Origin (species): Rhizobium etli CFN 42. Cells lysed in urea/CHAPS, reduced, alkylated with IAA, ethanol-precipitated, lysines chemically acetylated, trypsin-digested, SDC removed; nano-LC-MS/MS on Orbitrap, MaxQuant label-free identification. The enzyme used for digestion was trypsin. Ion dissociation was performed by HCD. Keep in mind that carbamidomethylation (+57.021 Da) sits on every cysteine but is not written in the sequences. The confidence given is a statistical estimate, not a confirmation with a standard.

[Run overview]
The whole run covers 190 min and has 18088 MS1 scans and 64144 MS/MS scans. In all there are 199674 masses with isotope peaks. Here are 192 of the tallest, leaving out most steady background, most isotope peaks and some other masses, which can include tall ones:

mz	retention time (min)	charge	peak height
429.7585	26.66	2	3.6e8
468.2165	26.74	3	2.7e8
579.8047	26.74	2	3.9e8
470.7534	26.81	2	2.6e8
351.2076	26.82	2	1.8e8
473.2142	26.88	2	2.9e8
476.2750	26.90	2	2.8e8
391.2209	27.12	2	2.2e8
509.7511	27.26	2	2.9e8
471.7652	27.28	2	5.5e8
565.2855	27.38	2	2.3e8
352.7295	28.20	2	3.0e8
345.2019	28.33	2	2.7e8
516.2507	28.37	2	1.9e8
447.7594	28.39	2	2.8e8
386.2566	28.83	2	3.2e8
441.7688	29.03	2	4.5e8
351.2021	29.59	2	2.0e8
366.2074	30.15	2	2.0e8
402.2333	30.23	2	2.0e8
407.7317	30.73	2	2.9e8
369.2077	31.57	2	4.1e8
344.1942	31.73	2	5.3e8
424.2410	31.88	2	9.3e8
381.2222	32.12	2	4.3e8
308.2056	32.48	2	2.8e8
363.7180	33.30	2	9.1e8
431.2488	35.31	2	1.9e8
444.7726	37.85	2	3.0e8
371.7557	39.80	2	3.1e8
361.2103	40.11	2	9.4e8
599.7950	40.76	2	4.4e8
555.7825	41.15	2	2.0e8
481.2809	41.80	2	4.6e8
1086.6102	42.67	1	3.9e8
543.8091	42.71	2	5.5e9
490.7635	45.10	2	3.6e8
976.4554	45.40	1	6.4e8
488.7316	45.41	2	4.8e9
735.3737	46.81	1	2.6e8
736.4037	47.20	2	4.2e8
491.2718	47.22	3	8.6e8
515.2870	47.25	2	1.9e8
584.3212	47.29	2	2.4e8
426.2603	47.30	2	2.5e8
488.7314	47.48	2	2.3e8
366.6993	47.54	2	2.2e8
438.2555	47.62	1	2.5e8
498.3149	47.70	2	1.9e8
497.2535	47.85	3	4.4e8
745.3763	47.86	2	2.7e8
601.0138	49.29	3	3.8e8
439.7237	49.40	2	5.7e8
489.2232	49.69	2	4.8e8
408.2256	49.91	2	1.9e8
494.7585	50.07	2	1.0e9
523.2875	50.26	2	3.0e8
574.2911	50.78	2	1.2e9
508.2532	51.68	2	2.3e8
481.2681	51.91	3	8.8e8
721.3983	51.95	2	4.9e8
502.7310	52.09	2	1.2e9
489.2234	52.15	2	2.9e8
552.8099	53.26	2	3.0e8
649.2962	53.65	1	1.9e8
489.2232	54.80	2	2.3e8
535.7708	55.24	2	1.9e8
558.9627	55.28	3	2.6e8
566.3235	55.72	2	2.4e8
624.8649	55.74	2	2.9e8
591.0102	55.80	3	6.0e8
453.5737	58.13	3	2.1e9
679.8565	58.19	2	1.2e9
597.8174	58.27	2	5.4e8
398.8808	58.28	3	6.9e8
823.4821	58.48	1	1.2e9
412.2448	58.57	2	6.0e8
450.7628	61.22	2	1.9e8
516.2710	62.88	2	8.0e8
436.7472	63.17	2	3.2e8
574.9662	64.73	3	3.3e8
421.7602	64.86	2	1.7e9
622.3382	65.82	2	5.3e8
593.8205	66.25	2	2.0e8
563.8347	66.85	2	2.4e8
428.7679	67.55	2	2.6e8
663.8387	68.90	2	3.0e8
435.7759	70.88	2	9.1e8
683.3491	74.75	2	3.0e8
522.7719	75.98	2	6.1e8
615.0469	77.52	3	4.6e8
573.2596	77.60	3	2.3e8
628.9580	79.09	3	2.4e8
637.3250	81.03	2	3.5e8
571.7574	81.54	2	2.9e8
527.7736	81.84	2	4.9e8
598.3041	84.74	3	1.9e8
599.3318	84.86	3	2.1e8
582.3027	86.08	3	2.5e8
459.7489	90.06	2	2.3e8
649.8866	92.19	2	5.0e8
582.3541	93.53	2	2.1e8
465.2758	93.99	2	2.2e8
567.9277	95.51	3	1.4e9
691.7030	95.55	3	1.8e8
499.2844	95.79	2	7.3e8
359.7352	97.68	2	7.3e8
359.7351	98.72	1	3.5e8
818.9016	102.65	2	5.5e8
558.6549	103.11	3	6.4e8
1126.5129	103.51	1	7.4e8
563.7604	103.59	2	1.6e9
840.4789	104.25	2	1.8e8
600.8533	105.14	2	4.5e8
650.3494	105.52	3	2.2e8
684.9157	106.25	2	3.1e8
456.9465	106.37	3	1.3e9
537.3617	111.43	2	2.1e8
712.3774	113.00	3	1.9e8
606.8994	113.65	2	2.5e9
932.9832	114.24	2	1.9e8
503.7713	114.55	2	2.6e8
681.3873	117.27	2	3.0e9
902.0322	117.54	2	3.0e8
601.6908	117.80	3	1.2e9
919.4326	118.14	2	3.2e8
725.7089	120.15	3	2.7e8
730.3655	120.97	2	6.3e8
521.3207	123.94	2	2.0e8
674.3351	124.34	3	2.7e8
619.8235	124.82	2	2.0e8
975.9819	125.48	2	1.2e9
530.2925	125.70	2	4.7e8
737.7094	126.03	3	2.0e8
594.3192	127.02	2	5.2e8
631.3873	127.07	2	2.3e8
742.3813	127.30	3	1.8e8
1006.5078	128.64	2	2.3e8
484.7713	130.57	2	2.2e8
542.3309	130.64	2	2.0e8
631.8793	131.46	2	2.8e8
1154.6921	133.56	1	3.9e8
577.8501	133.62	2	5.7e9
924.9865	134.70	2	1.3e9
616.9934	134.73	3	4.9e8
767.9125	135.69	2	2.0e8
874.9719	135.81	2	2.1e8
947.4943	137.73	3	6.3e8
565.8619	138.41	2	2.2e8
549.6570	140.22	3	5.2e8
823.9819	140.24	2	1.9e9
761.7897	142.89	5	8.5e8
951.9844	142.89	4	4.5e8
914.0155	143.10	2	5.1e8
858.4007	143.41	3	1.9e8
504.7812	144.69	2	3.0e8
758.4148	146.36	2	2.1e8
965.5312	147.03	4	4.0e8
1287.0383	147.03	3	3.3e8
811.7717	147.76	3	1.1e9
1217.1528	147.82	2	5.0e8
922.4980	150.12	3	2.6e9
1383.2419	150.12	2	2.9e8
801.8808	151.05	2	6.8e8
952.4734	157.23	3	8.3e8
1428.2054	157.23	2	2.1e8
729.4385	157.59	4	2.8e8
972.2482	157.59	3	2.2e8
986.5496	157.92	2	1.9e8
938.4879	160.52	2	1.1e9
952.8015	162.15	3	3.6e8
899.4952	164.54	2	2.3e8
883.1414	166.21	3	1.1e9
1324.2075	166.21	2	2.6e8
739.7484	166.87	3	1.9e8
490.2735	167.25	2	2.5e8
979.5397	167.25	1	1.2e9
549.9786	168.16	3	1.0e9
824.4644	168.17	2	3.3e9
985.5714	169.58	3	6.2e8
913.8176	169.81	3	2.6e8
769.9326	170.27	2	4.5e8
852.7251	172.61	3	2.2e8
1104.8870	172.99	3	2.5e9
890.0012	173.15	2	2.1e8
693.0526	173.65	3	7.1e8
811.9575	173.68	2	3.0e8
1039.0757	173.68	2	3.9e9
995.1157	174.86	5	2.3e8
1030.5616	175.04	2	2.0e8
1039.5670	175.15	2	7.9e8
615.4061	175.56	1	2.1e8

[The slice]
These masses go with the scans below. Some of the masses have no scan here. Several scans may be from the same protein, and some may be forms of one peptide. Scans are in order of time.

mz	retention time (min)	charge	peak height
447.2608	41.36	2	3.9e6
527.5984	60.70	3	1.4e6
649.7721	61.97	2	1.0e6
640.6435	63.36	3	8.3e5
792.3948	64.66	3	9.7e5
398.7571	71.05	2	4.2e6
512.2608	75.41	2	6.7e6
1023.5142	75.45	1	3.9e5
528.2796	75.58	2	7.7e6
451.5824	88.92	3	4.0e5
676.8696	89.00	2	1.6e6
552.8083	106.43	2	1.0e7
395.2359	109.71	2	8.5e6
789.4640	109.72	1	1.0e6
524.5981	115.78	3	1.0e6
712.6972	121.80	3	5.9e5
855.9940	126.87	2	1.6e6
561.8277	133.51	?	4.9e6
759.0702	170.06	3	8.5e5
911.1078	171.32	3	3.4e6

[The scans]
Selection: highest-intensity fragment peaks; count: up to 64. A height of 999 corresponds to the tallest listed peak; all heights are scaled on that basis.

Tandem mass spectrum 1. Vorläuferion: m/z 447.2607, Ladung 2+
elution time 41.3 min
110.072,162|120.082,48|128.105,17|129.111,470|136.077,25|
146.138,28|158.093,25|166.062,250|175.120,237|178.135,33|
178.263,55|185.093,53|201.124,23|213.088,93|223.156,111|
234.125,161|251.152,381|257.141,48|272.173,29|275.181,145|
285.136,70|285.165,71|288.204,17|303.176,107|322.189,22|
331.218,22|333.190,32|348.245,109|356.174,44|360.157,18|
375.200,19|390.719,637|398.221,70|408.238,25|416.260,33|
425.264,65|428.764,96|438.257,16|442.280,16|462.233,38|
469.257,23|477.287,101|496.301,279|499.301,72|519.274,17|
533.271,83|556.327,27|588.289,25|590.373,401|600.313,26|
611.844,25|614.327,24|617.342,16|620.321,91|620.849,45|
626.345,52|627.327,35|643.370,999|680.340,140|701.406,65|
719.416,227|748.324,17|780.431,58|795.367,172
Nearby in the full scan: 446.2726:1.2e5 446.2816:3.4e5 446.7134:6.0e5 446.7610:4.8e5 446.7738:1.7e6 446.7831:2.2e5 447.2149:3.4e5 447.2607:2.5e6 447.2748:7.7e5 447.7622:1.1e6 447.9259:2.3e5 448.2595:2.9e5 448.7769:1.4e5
Proposed sequence: IHFAHLR (prob. 99%)
Identified fragments:
| m/z | ion |
|---|---|
| 110.072 | imm(H) |
| 120.082 | imm(F) |
| 158.093 | y1-NH3 |
| 175.120 | y1 |
| 223.156 | a2 |
| 251.152 | b2 |
| 257.141 | int HF-CO |
| 285.136 | int HF |
| 288.204 | y2 |
| 322.189 | y5++ |
| 356.174 | int HFA |
| 390.719 | y6++ |
| 398.221 | b3 |
| 408.238 | y3-NH3 |
| 425.264 | y3 |
| 438.257 | prec-H2O++ |
| 469.257 | b4 |
| 496.301 | y4 |
| 626.345 | y5-NH3 |
| 643.370 | y5 |
| 780.431 | y6 |

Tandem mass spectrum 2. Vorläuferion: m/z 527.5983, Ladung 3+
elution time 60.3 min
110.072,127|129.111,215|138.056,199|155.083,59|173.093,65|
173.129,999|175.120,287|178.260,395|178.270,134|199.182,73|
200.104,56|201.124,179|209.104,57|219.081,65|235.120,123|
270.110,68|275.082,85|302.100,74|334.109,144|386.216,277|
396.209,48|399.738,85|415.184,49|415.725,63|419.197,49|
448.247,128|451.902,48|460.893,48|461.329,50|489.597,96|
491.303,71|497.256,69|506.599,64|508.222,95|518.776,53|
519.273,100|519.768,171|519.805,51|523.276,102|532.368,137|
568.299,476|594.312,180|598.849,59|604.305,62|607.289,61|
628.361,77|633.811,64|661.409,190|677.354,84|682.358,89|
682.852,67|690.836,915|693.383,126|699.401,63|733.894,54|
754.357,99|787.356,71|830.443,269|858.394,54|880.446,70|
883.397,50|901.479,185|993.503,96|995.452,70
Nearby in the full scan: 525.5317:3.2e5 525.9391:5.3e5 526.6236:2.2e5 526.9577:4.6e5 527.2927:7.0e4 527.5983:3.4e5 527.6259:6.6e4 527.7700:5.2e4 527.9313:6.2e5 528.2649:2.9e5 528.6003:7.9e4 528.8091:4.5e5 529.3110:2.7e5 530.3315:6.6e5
Proposed sequence: SIGGCIYHVAHPGGR (prob. 99%)
Identified fragments:
| m/z | ion |
|---|---|
| 110.072 | imm(H) |
| 155.083 | int PG |
| 173.129 | a2 |
| 175.120 | y1 |
| 201.124 | b2 |
| 209.104 | int AH |
| 235.120 | int HP |
| 275.082 | int GGC |
| 386.216 | y4 |
| 415.725 | y8++ |
| 460.893 | y13+++ |
| 497.256 | y9++ |
| 523.276 | y5 |
| 594.312 | y6 |
| 633.811 | y11++ |
| 690.836 | y13++ |
| 693.383 | y7 |
| 830.443 | y8 |
| 993.503 | y9 |

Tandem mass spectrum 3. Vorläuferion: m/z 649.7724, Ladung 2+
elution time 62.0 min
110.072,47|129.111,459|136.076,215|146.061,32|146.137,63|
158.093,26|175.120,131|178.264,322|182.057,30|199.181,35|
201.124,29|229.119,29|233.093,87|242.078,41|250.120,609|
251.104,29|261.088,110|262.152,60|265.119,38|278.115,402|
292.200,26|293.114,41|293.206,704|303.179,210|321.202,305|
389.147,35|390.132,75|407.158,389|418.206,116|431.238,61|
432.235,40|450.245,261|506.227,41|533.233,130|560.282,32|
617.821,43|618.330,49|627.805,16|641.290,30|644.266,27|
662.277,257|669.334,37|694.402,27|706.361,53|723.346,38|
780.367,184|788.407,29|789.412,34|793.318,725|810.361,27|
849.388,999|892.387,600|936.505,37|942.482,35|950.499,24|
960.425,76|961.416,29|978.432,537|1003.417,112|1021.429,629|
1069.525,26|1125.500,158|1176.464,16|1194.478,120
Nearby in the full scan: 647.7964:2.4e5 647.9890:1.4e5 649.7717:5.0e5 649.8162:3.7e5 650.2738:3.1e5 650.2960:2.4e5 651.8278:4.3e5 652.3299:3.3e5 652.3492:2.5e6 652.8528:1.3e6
Proposed sequence: NYEVMEDDAGR (prob. 99%)
Identified fragments:
| m/z | ion |
|---|---|
| 136.076 | imm(Y) |
| 158.093 | y1-NH3 |
| 175.120 | y1 |
| 201.124 | int EV-CO |
| 229.119 | int EV |
| 250.120 | a2 |
| 261.088 | b2-NH3 |
| 265.119 | int YE-CO |
| 278.115 | b2 |
| 293.114 | int YE |
| 303.179 | y3 |
| 389.147 | b3-H2O |
| 390.132 | b3-NH3 |
| 407.158 | b3 |
| 418.206 | y4 |
| 506.227 | b4 |
| 533.233 | y5 |
| 644.266 | y6-H2O |
| 662.277 | y6 |
| 793.318 | y7 |
| 892.387 | y8 |
| 1003.417 | y9-H2O |
| 1021.429 | y9 |

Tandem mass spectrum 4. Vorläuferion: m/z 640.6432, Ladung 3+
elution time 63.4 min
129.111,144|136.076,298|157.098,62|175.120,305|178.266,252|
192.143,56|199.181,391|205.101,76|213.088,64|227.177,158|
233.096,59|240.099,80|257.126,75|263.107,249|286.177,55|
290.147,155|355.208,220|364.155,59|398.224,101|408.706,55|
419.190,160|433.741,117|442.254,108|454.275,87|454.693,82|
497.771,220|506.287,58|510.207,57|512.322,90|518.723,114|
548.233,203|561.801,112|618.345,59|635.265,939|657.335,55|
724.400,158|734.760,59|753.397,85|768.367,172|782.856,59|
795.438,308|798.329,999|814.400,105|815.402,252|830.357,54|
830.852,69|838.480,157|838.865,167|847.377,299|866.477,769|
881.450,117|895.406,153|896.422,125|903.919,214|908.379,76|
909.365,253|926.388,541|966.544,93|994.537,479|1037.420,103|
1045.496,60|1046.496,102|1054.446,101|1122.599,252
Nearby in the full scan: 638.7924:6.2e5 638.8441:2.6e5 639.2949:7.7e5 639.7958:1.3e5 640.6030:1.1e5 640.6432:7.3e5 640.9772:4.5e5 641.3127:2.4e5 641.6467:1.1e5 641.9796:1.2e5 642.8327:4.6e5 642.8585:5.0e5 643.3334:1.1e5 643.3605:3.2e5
Proposed sequence: ILERPDAAQQYSEEDR (prob. 99%)
Identified fragments:
| m/z | ion |
|---|---|
| 136.076 | imm(Y) |
| 175.120 | y1 |
| 199.181 | a2 |
| 213.088 | int PD |
| 227.177 | b2 |
| 257.126 | int QQ |
| 290.147 | y2 |
| 398.224 | b7++ |
| 419.190 | y3 |
| 433.741 | b8++ |
| 454.693 | y7-H2O++ |
| 497.771 | b9++ |
| 512.322 | b4 |
| 518.723 | y8-H2O++ |
| 548.233 | y4 |
| 561.801 | b10++ |
| 635.265 | y5 |
| 724.400 | b6 |
| 782.856 | y13++ |
| 795.438 | b7 |
| 798.329 | y6 |
| 838.480 | a8 |
| 838.865 | y14-NH3++ |
| 847.377 | y14++ |
| 866.477 | b8 |
| 895.406 | y15-NH3++ |
| 903.919 | y15++ |
| 908.379 | y7-H2O |
| 909.365 | y7-NH3 |
| 926.388 | y7 |
| 966.544 | a9 |
| 994.537 | b9 |
| 1037.420 | y8-NH3 |
| 1054.446 | y8 |
| 1122.599 | b10 |

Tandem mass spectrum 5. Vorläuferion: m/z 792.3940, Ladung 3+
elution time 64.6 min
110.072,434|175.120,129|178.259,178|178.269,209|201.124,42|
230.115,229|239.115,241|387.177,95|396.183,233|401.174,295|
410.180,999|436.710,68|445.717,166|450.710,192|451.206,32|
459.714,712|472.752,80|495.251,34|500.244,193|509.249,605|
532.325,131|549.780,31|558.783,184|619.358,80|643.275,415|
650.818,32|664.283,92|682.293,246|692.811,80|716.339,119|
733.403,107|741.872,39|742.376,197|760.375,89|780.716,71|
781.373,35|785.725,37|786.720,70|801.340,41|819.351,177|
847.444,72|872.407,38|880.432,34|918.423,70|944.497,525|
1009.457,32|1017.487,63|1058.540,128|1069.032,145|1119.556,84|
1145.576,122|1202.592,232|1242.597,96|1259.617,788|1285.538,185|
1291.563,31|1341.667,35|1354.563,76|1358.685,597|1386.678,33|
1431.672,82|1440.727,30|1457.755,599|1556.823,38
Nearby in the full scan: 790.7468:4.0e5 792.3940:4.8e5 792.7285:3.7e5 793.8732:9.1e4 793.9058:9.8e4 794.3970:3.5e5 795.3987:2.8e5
Proposed sequence: HTGTGGGNHVVVGGSNPNNSPFLR (prob. 99%)
Identified fragments:
| m/z | ion |
|---|---|
| 110.072 | imm(H) |
| 175.120 | y1 |
| 239.115 | b2 |
| 401.174 | b9-H2O++ |
| 410.180 | b9++ |
| 450.710 | b10-H2O++ |
| 459.714 | b10++ |
| 472.752 | y8++ |
| 500.244 | b11-H2O++ |
| 509.249 | b11++ |
| 532.325 | y4 |
| 549.780 | b12-H2O++ |
| 558.783 | b12++ |
| 619.358 | y5 |
| 664.283 | b8-H2O |
| 682.293 | b8 |
| 716.339 | b16++ |
| 733.403 | y6 |
| 786.720 | prec-NH3+++ |
| 801.340 | b9-H2O |
| 819.351 | b9 |
| 847.444 | y7 |
| 918.423 | b10 |
| 944.497 | y8 |
| 1017.487 | b11 |
| 1058.540 | y9 |
| 1069.032 | y22++ |
| 1119.556 | y23++ |
| 1145.576 | y10 |
| 1202.592 | y11 |
| 1242.597 | y12-NH3 |
| 1259.617 | y12 |
| 1341.667 | y13-NH3 |
| 1358.685 | y13 |
| 1431.672 | b16 |
| 1440.727 | y14-NH3 |
| 1457.755 | y14 |
| 1556.823 | y15 |

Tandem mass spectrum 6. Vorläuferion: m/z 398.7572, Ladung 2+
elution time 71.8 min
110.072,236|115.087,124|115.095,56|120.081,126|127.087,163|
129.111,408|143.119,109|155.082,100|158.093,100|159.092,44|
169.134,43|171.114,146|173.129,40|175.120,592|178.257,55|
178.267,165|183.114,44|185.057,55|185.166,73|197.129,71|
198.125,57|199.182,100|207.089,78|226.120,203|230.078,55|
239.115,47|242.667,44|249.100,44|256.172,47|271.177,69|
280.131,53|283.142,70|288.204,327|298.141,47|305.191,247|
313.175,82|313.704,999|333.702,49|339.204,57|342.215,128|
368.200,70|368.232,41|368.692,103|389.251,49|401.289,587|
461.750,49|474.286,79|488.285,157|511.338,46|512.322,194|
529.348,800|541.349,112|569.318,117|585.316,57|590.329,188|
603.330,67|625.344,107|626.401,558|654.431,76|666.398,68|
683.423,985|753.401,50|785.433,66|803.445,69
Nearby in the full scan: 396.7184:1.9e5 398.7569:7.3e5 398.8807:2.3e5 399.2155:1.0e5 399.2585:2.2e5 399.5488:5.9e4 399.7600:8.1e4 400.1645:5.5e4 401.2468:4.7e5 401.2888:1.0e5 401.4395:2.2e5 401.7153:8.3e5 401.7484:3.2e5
Proposed sequence: LGPQIIR (prob. 99%)
Identified fragments:
| m/z | ion |
|---|---|
| 127.087 | int GP-CO |
| 143.119 | a2 |
| 155.082 | int GP |
| 158.093 | y1-NH3 |
| 171.114 | b2 |
| 175.120 | y1 |
| 198.125 | int PQ-CO |
| 226.120 | int PQ |
| 271.177 | y2-NH3 |
| 283.142 | int GPQ |
| 288.204 | y2 |
| 305.191 | y5-NH3++ |
| 313.704 | y5++ |
| 333.702 | y6-NH3++ |
| 339.204 | int PQI |
| 342.215 | y6++ |
| 401.289 | y3 |
| 511.338 | y4-H2O |
| 512.322 | y4-NH3 |
| 529.348 | y4 |
| 626.401 | y5 |
| 666.398 | y6-NH3 |
| 683.423 | y6 |

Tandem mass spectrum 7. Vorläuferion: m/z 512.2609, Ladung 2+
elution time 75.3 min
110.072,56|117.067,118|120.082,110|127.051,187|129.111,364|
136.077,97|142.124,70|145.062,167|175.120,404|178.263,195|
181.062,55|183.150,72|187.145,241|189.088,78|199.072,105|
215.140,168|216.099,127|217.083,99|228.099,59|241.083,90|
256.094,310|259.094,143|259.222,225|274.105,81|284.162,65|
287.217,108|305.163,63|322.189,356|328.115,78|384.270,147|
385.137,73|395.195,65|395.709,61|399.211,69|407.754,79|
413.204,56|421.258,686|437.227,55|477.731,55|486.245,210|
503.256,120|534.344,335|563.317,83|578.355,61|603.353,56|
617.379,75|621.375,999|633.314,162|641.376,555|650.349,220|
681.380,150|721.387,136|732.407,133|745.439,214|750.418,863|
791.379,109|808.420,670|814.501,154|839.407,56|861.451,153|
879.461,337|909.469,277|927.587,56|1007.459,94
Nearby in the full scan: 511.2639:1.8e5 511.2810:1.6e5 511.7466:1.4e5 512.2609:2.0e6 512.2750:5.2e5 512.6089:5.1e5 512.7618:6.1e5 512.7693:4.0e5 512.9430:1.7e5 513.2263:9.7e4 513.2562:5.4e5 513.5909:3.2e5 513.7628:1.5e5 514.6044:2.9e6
Proposed sequence: GSEESIVFR (prob. 99%)
Identified fragments:
| m/z | ion |
|---|---|
| 117.067 | a2 |
| 120.082 | imm(F) |
| 127.051 | b2-H2O |
| 145.062 | b2 |
| 175.120 | y1 |
| 189.088 | int SE-CO |
| 199.072 | int SE-H2O |
| 217.083 | int SE |
| 241.083 | int EE-H2O |
| 256.094 | b3-H2O |
| 259.094 | int EE |
| 274.105 | b3 |
| 305.163 | y2-NH3 |
| 322.189 | y2 |
| 385.137 | b4-H2O |
| 421.258 | y3 |
| 503.256 | prec-H2O++ |
| 534.344 | y4 |
| 621.375 | y5 |
| 732.407 | y6-H2O |
| 750.418 | y6 |
| 861.451 | y7-H2O |
| 879.461 | y7 |

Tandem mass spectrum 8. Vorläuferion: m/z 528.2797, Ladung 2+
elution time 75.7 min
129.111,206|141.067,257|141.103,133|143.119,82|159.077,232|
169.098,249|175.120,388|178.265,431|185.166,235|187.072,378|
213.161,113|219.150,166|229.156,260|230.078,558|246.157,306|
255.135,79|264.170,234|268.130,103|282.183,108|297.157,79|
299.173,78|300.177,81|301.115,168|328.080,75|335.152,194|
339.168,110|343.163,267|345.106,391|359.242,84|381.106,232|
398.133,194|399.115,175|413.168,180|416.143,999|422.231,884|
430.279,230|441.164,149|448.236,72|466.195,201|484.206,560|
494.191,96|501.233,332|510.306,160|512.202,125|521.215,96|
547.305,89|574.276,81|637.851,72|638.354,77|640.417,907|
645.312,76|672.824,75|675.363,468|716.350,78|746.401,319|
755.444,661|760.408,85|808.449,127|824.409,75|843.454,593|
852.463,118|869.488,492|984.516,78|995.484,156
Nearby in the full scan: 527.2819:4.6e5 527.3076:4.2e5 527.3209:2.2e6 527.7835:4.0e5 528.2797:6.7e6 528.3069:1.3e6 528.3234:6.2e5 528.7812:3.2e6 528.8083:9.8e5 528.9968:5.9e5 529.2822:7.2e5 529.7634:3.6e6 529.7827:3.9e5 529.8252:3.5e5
Proposed sequence: ADNDLPAIAR (prob. 99%)
Identified fragments:
| m/z | ion |
|---|---|
| 159.077 | a2 |
| 175.120 | y1 |
| 187.072 | b2 |
| 246.157 | y2 |
| 264.170 | y5++ |
| 282.183 | int LPA |
| 301.115 | b3 |
| 343.163 | int NDL |
| 345.106 | int DND |
| 359.242 | y3 |
| 398.133 | b4-H2O |
| 399.115 | b4-NH3 |
| 416.143 | b4 |
| 430.279 | y4 |
| 510.306 | y5-NH3 |
| 512.202 | b5-NH3 |
| 640.417 | y6 |
| 755.444 | y7 |
| 852.463 | y8-NH3 |
| 869.488 | y8 |
| 984.516 | y9 |

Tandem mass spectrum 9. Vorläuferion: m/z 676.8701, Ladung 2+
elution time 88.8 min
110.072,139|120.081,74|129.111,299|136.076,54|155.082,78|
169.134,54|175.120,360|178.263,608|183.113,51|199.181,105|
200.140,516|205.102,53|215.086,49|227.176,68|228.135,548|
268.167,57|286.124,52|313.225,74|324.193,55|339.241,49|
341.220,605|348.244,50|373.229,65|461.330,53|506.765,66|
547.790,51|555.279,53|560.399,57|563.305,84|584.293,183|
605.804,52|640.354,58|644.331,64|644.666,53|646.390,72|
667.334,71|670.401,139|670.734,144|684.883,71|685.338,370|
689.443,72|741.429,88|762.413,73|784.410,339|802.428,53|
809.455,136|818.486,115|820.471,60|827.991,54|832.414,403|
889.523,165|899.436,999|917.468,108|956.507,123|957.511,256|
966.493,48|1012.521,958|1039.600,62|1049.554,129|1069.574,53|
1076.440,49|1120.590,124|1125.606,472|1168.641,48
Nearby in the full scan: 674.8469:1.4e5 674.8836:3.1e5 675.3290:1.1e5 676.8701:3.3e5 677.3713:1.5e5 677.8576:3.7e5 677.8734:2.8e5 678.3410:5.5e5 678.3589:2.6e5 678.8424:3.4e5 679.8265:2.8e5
Proposed sequence: NLLIDVTGNTHR (prob. 99%)
Identified fragments:
| m/z | ion |
|---|---|
| 110.072 | imm(H) |
| 175.120 | y1 |
| 199.181 | int LL-CO |
| 200.140 | a2 |
| 227.176 | int LL |
| 228.135 | b2 |
| 313.225 | a3 |
| 324.193 | b3-NH3 |
| 341.220 | b3 |
| 506.765 | y9++ |
| 563.305 | y10++ |
| 584.293 | y5 |
| 667.334 | y6-H2O |
| 685.338 | y6 |
| 784.410 | y7 |
| 899.436 | y8 |
| 1012.521 | y9 |
| 1125.606 | y10 |

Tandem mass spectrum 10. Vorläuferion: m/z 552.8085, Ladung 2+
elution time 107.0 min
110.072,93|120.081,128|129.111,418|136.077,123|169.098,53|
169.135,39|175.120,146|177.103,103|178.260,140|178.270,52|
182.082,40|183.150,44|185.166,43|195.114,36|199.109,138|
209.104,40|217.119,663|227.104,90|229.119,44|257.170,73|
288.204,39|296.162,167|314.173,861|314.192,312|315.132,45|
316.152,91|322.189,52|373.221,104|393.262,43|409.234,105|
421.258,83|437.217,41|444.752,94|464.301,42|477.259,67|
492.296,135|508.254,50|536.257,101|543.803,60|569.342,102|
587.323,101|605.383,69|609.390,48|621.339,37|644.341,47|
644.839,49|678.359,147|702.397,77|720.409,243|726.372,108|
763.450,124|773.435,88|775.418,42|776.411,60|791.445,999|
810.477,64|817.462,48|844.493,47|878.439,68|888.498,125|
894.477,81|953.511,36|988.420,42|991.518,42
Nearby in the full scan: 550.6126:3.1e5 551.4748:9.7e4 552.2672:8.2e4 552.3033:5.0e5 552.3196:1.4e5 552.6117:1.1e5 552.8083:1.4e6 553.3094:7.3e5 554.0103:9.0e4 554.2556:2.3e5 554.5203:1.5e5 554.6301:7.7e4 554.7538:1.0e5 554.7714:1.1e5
Proposed sequence: GILHALDAPPT (prob. 99%)
Identified fragments:
| m/z | ion |
|---|---|
| 110.072 | imm(H) |
| 169.098 | int AP |
| 195.114 | int PP |
| 199.109 | y2-H2O |
| 209.104 | int HA |
| 217.119 | y2 |
| 229.119 | int LD |
| 296.162 | y3-H2O |
| 314.173 | y3 |
| 322.189 | int LHA |
| 393.262 | a4 |
| 421.258 | b4 |
| 437.217 | int HALD |
| 444.752 | b9++ |
| 464.301 | a5 |
| 492.296 | b5 |
| 543.803 | prec-H2O++ |
| 605.383 | b6 |
| 702.397 | b7-H2O |
| 720.409 | b7 |
| 763.450 | a8 |
| 773.435 | b8-H2O |
| 791.445 | b8 |
| 888.498 | b9 |

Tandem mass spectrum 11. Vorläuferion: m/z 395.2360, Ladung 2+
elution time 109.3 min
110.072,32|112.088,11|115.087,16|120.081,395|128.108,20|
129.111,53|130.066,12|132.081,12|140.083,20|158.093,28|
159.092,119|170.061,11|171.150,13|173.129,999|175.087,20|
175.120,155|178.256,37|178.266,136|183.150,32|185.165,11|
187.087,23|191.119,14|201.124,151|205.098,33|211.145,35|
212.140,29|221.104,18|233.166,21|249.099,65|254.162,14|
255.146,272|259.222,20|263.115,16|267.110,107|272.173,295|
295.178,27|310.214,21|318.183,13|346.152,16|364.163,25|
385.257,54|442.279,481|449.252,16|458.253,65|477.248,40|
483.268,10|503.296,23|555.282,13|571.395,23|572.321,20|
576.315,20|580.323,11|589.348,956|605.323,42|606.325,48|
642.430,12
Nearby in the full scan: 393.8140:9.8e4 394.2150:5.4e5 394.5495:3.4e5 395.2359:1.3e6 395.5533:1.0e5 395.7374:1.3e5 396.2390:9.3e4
Proposed sequence: SLFGLPR (prob. 99%)
Identified fragments:
| m/z | ion |
|---|---|
| 112.088 | imm(R-NH3) |
| 120.081 | imm(F) |
| 158.093 | y1-NH3 |
| 173.129 | a2 |
| 175.120 | y1 |
| 183.150 | int LP-CO |
| 201.124 | b2 |
| 205.098 | int FG |
| 211.145 | int LP |
| 254.162 | y2-H2O |
| 255.146 | y2-NH3 |
| 272.173 | y2 |
| 295.178 | y5++ |
| 318.183 | int LFG |
| 385.257 | y3 |
| 442.279 | y4 |
| 572.321 | y5-NH3 |
| 589.348 | y5 |
Probably co-isolated: EHPLVFWPR (3+), giving b2 267.110, b3 364.163, y3 458.253, b4 477.248, b5 576.315, y4 605.323

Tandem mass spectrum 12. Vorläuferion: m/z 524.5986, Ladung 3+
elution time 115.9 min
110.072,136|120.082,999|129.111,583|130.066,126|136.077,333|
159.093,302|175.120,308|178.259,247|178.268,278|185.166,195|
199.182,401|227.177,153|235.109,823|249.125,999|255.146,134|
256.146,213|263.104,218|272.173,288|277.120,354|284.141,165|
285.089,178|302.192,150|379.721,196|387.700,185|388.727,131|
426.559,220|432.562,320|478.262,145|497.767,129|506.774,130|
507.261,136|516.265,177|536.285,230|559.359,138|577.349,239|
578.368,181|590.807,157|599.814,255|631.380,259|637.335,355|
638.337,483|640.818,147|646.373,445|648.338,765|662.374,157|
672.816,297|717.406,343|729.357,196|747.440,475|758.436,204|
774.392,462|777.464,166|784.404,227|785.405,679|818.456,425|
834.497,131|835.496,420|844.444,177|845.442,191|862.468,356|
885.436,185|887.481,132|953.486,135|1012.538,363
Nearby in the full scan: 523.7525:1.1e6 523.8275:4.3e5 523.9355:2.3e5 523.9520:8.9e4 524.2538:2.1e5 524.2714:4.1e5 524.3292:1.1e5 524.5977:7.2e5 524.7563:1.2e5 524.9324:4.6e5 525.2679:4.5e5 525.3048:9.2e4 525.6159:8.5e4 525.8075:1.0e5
Proposed sequence: FEPWGHTAGGFIPR (prob. 99%)
Identified fragments:
| m/z | ion |
|---|---|
| 110.072 | imm(H) |
| 120.082 | imm(F) |
| 159.093 | imm(W) |
| 175.120 | y1 |
| 249.125 | a2 |
| 255.146 | y2-NH3 |
| 272.173 | y2 |
| 277.120 | b2 |
| 432.562 | y12+++ |
| 478.262 | y9++ |
| 497.767 | y10-H2O++ |
| 506.774 | y10++ |
| 590.807 | y11-H2O++ |
| 599.814 | y11++ |
| 646.373 | y6 |
| 648.338 | y12++ |
| 717.406 | y7 |
| 818.456 | y8 |
| 1012.538 | y10 |

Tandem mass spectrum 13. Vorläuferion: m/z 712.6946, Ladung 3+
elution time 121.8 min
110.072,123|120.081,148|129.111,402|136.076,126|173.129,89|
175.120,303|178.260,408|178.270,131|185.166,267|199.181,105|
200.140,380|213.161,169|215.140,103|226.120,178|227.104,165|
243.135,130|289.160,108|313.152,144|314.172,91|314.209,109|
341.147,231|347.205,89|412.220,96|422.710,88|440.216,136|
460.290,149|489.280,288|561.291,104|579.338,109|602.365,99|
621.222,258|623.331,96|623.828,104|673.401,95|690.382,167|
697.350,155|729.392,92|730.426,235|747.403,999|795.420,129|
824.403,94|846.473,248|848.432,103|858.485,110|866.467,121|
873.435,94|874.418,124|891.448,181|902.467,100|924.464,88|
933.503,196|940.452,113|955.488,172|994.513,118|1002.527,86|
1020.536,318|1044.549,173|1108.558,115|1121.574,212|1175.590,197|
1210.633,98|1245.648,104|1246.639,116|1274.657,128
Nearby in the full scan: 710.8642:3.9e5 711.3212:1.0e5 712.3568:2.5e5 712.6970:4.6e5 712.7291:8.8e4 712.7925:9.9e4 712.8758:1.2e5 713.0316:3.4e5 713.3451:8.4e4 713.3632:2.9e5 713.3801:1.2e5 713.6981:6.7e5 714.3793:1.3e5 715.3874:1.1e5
Proposed sequence: QALEPWHVMGEQGAIGGTVR (prob. 90%)
Identified fragments:
| m/z | ion |
|---|---|
| 110.072 | imm(H) |
| 175.120 | y1 |
| 422.710 | b7-H2O++ |
| 489.280 | y5 |
| 602.365 | y6 |
| 673.401 | y7 |
| 730.426 | y8 |
| 824.403 | b15++ |
| 858.485 | y9 |
| 1044.549 | y11 |
| 1175.590 | y12 |
| 1274.657 | y13 |
Probably co-isolated: LVTVEEGYPQSSVGTEIATR (3+), giving b2 213.161, b3 314.209, y3 347.205, y4 460.290, y6 690.382, y7 747.403, y8 846.473, b8 891.448, y9 933.503, y10 1020.536, y12 1245.648

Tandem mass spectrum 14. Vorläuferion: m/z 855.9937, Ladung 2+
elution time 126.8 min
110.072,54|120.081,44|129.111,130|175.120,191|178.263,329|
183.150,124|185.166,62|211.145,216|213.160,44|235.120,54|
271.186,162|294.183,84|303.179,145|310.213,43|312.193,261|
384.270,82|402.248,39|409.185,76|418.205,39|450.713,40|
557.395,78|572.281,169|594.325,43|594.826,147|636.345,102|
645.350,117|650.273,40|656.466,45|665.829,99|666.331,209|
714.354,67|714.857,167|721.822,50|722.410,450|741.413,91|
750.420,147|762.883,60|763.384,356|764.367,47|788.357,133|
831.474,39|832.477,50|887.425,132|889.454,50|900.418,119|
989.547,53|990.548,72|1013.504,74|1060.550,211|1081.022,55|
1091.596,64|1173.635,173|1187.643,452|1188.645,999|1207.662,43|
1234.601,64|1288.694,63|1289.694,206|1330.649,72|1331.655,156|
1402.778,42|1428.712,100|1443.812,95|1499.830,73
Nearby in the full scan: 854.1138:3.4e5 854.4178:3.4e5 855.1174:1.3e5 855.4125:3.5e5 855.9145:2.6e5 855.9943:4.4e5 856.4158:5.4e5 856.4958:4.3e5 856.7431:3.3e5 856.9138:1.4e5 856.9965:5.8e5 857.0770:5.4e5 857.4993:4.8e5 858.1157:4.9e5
Proposed sequence: VLPLTPTGTSGVSVAGVR (prob. 90%)
Identified fragments:
| m/z | ion |
|---|---|
| 175.120 | y1 |
| 185.166 | a2 |
| 213.160 | b2 |
| 310.213 | b3 |
| 402.248 | y4 |
| 594.325 | y13++ |
| 831.474 | y9 |
| 989.547 | y11 |
| 1187.643 | y13 |
| 1288.694 | y14 |
Probably co-isolated: VGHDPHALGDEAGADILHLCWER (3+), giving b4 409.185, y4 650.273, y6 900.418, y7 1013.504

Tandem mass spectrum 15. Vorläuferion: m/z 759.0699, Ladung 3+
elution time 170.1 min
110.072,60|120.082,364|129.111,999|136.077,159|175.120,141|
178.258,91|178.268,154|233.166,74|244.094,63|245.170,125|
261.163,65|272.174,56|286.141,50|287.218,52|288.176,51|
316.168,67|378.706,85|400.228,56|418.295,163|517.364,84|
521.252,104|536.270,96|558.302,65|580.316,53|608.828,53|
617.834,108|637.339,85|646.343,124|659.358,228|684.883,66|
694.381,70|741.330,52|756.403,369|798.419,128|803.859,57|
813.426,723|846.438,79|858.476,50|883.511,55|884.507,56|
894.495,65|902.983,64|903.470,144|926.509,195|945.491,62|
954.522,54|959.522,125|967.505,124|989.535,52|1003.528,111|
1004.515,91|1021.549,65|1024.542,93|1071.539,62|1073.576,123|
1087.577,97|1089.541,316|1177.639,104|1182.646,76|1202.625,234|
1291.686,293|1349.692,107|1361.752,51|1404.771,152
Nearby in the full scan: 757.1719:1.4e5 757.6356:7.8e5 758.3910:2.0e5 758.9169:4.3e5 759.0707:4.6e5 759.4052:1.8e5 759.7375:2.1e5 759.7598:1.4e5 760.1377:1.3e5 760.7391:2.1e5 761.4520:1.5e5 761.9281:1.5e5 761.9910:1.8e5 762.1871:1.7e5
Proposed sequence: HPSLSYLFSGLFIGPTSQAPR (prob. 99%)
Identified fragments:
| m/z | ion |
|---|---|
| 110.072 | imm(H) |
| 120.082 | imm(F) |
| 136.077 | imm(Y) |
| 175.120 | y1 |
| 233.166 | int LF-CO |
| 261.163 | int LF |
| 272.174 | y2 |
| 286.141 | int PTS |
| 378.706 | y7++ |
| 536.270 | b10-H2O++ |
| 558.302 | y5 |
| 659.358 | y6 |
| 756.403 | y7 |
| 798.419 | b7 |
| 813.426 | y8 |
| 926.509 | y9 |
| 945.491 | b8 |
| 1071.539 | b10-H2O |
| 1073.576 | y10 |
| 1089.541 | b10 |
| 1202.625 | b11 |
| 1349.692 | b12 |

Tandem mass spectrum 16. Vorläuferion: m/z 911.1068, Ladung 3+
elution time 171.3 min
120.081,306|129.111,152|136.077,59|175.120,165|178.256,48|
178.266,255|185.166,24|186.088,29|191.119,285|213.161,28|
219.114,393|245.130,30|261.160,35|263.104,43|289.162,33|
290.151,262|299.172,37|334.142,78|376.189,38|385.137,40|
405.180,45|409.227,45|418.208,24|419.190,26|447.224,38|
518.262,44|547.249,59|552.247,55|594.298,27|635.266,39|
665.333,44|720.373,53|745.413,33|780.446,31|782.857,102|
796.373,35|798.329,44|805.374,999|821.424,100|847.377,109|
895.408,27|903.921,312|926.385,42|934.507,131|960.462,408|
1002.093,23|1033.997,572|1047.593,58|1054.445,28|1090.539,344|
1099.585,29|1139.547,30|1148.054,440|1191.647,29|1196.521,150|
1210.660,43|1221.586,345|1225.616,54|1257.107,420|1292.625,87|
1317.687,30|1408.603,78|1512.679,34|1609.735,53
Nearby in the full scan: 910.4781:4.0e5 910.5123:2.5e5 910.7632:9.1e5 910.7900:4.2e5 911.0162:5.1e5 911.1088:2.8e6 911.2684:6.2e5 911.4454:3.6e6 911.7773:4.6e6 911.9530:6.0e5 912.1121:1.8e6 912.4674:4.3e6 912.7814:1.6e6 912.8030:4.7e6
Relative to scan 4, this peptide measures about 811.39 Da heavier. The peaks in common include scan 4's y3, y5, y6, y7, y8, y13++, y14++ and y15++.
Proposed sequence: FAAFDLFILERPDAAQQYSEEDR (prob. 99%)
Identified fragments:
| m/z | ion |
|---|---|
| 120.081 | imm(F) |
| 136.077 | imm(Y) |
| 175.120 | y1 |
| 191.119 | a2 |
| 219.114 | b2 |
| 261.160 | int LF |
| 263.104 | int FD |
| 290.151 | b3 |
| 334.142 | int AFD |
| 376.189 | int FDL |
| 405.180 | int AAFD |
| 419.190 | y3 |
| 447.224 | int AFDL |
| 552.247 | b5 |
| 635.266 | y5 |
| 665.333 | b6 |
| 782.857 | y13++ |
| 798.329 | y6 |
| 847.377 | y14++ |
| 895.408 | y15-NH3++ |
| 903.921 | y15++ |
| 926.385 | y7 |
| 960.462 | y16++ |
| 1033.997 | y17++ |
| 1054.445 | y8 |
| 1090.539 | y18++ |
| 1139.547 | y19-NH3++ |
| 1148.054 | y19++ |
| 1196.521 | y10 |
| 1221.586 | b21++ |
| 1257.107 | y21++ |
| 1292.625 | y22++ |
| 1408.603 | y12 |

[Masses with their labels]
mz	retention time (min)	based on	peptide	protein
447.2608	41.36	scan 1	IHFAHLR	uxuAb
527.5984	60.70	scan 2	SIGGCIYHVAHPGGR	Transglutaminase-like protein (Q2K492)
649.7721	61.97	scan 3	NYEVMEDDAGR	Transglutaminase-like protein (Q2K492)
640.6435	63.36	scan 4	ILERPDAAQQYSEEDR	uxuAb
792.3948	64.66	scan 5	HTGTGGGNHVVVGGSNPNNSPFLR	Transglutaminase-like protein (Q2K492)
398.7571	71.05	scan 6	LGPQIIR	Transglutaminase-like protein (Q2K492)
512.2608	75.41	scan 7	GSEESIVFR	uxuAb
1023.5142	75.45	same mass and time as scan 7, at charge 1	GSEESIVFR	uxuAb
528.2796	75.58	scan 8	ADNDLPAIAR	uxuAb
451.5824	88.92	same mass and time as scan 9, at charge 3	NLLIDVTGNTHR	Transglutaminase-like protein (Q2K492)
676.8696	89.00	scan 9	NLLIDVTGNTHR	Transglutaminase-like protein (Q2K492)
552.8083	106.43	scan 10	GILHALDAPPT	uxuAb
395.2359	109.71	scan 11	SLFGLPR	uxuAb
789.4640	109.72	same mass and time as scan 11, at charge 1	SLFGLPR	uxuAb
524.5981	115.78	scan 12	FEPWGHTAGGFIPR	Transglutaminase-like protein (Q2K492)
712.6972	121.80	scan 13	QALEPWHVMGEQGAIGGTVR	Transglutaminase-like protein (Q2K492)
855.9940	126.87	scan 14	VLPLTPTGTSGVSVAGVR	Transglutaminase-like protein (Q2K492)
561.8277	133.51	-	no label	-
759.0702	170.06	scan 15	HPSLSYLFSGLFIGPTSQAPR	Transglutaminase-like protein (Q2K492)
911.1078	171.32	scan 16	FAAFDLFILERPDAAQQYSEEDR	uxuAb

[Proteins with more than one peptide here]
- Scans 1, 4, 7, 8, 10, 11 and 16: 7 peptides of Mannonate dehydratase (uxuAb, Q2K1T3). These scans cover residues 138-160, 246-252, 285-294, 300-306, 344-352 and 385-395 of its 395 residues.
- Scans 2, 3, 5, 6, 9, 12, 13, 14 and 15: 9 peptides of Transglutaminase-like protein (RHE_CH03589, Q2K492). These scans cover residues 21-27, 420-430, 712-735, 750-770, 809-820, 943-962, 991-1008, 1040-1054 and 1074-1087 of its 1107 residues.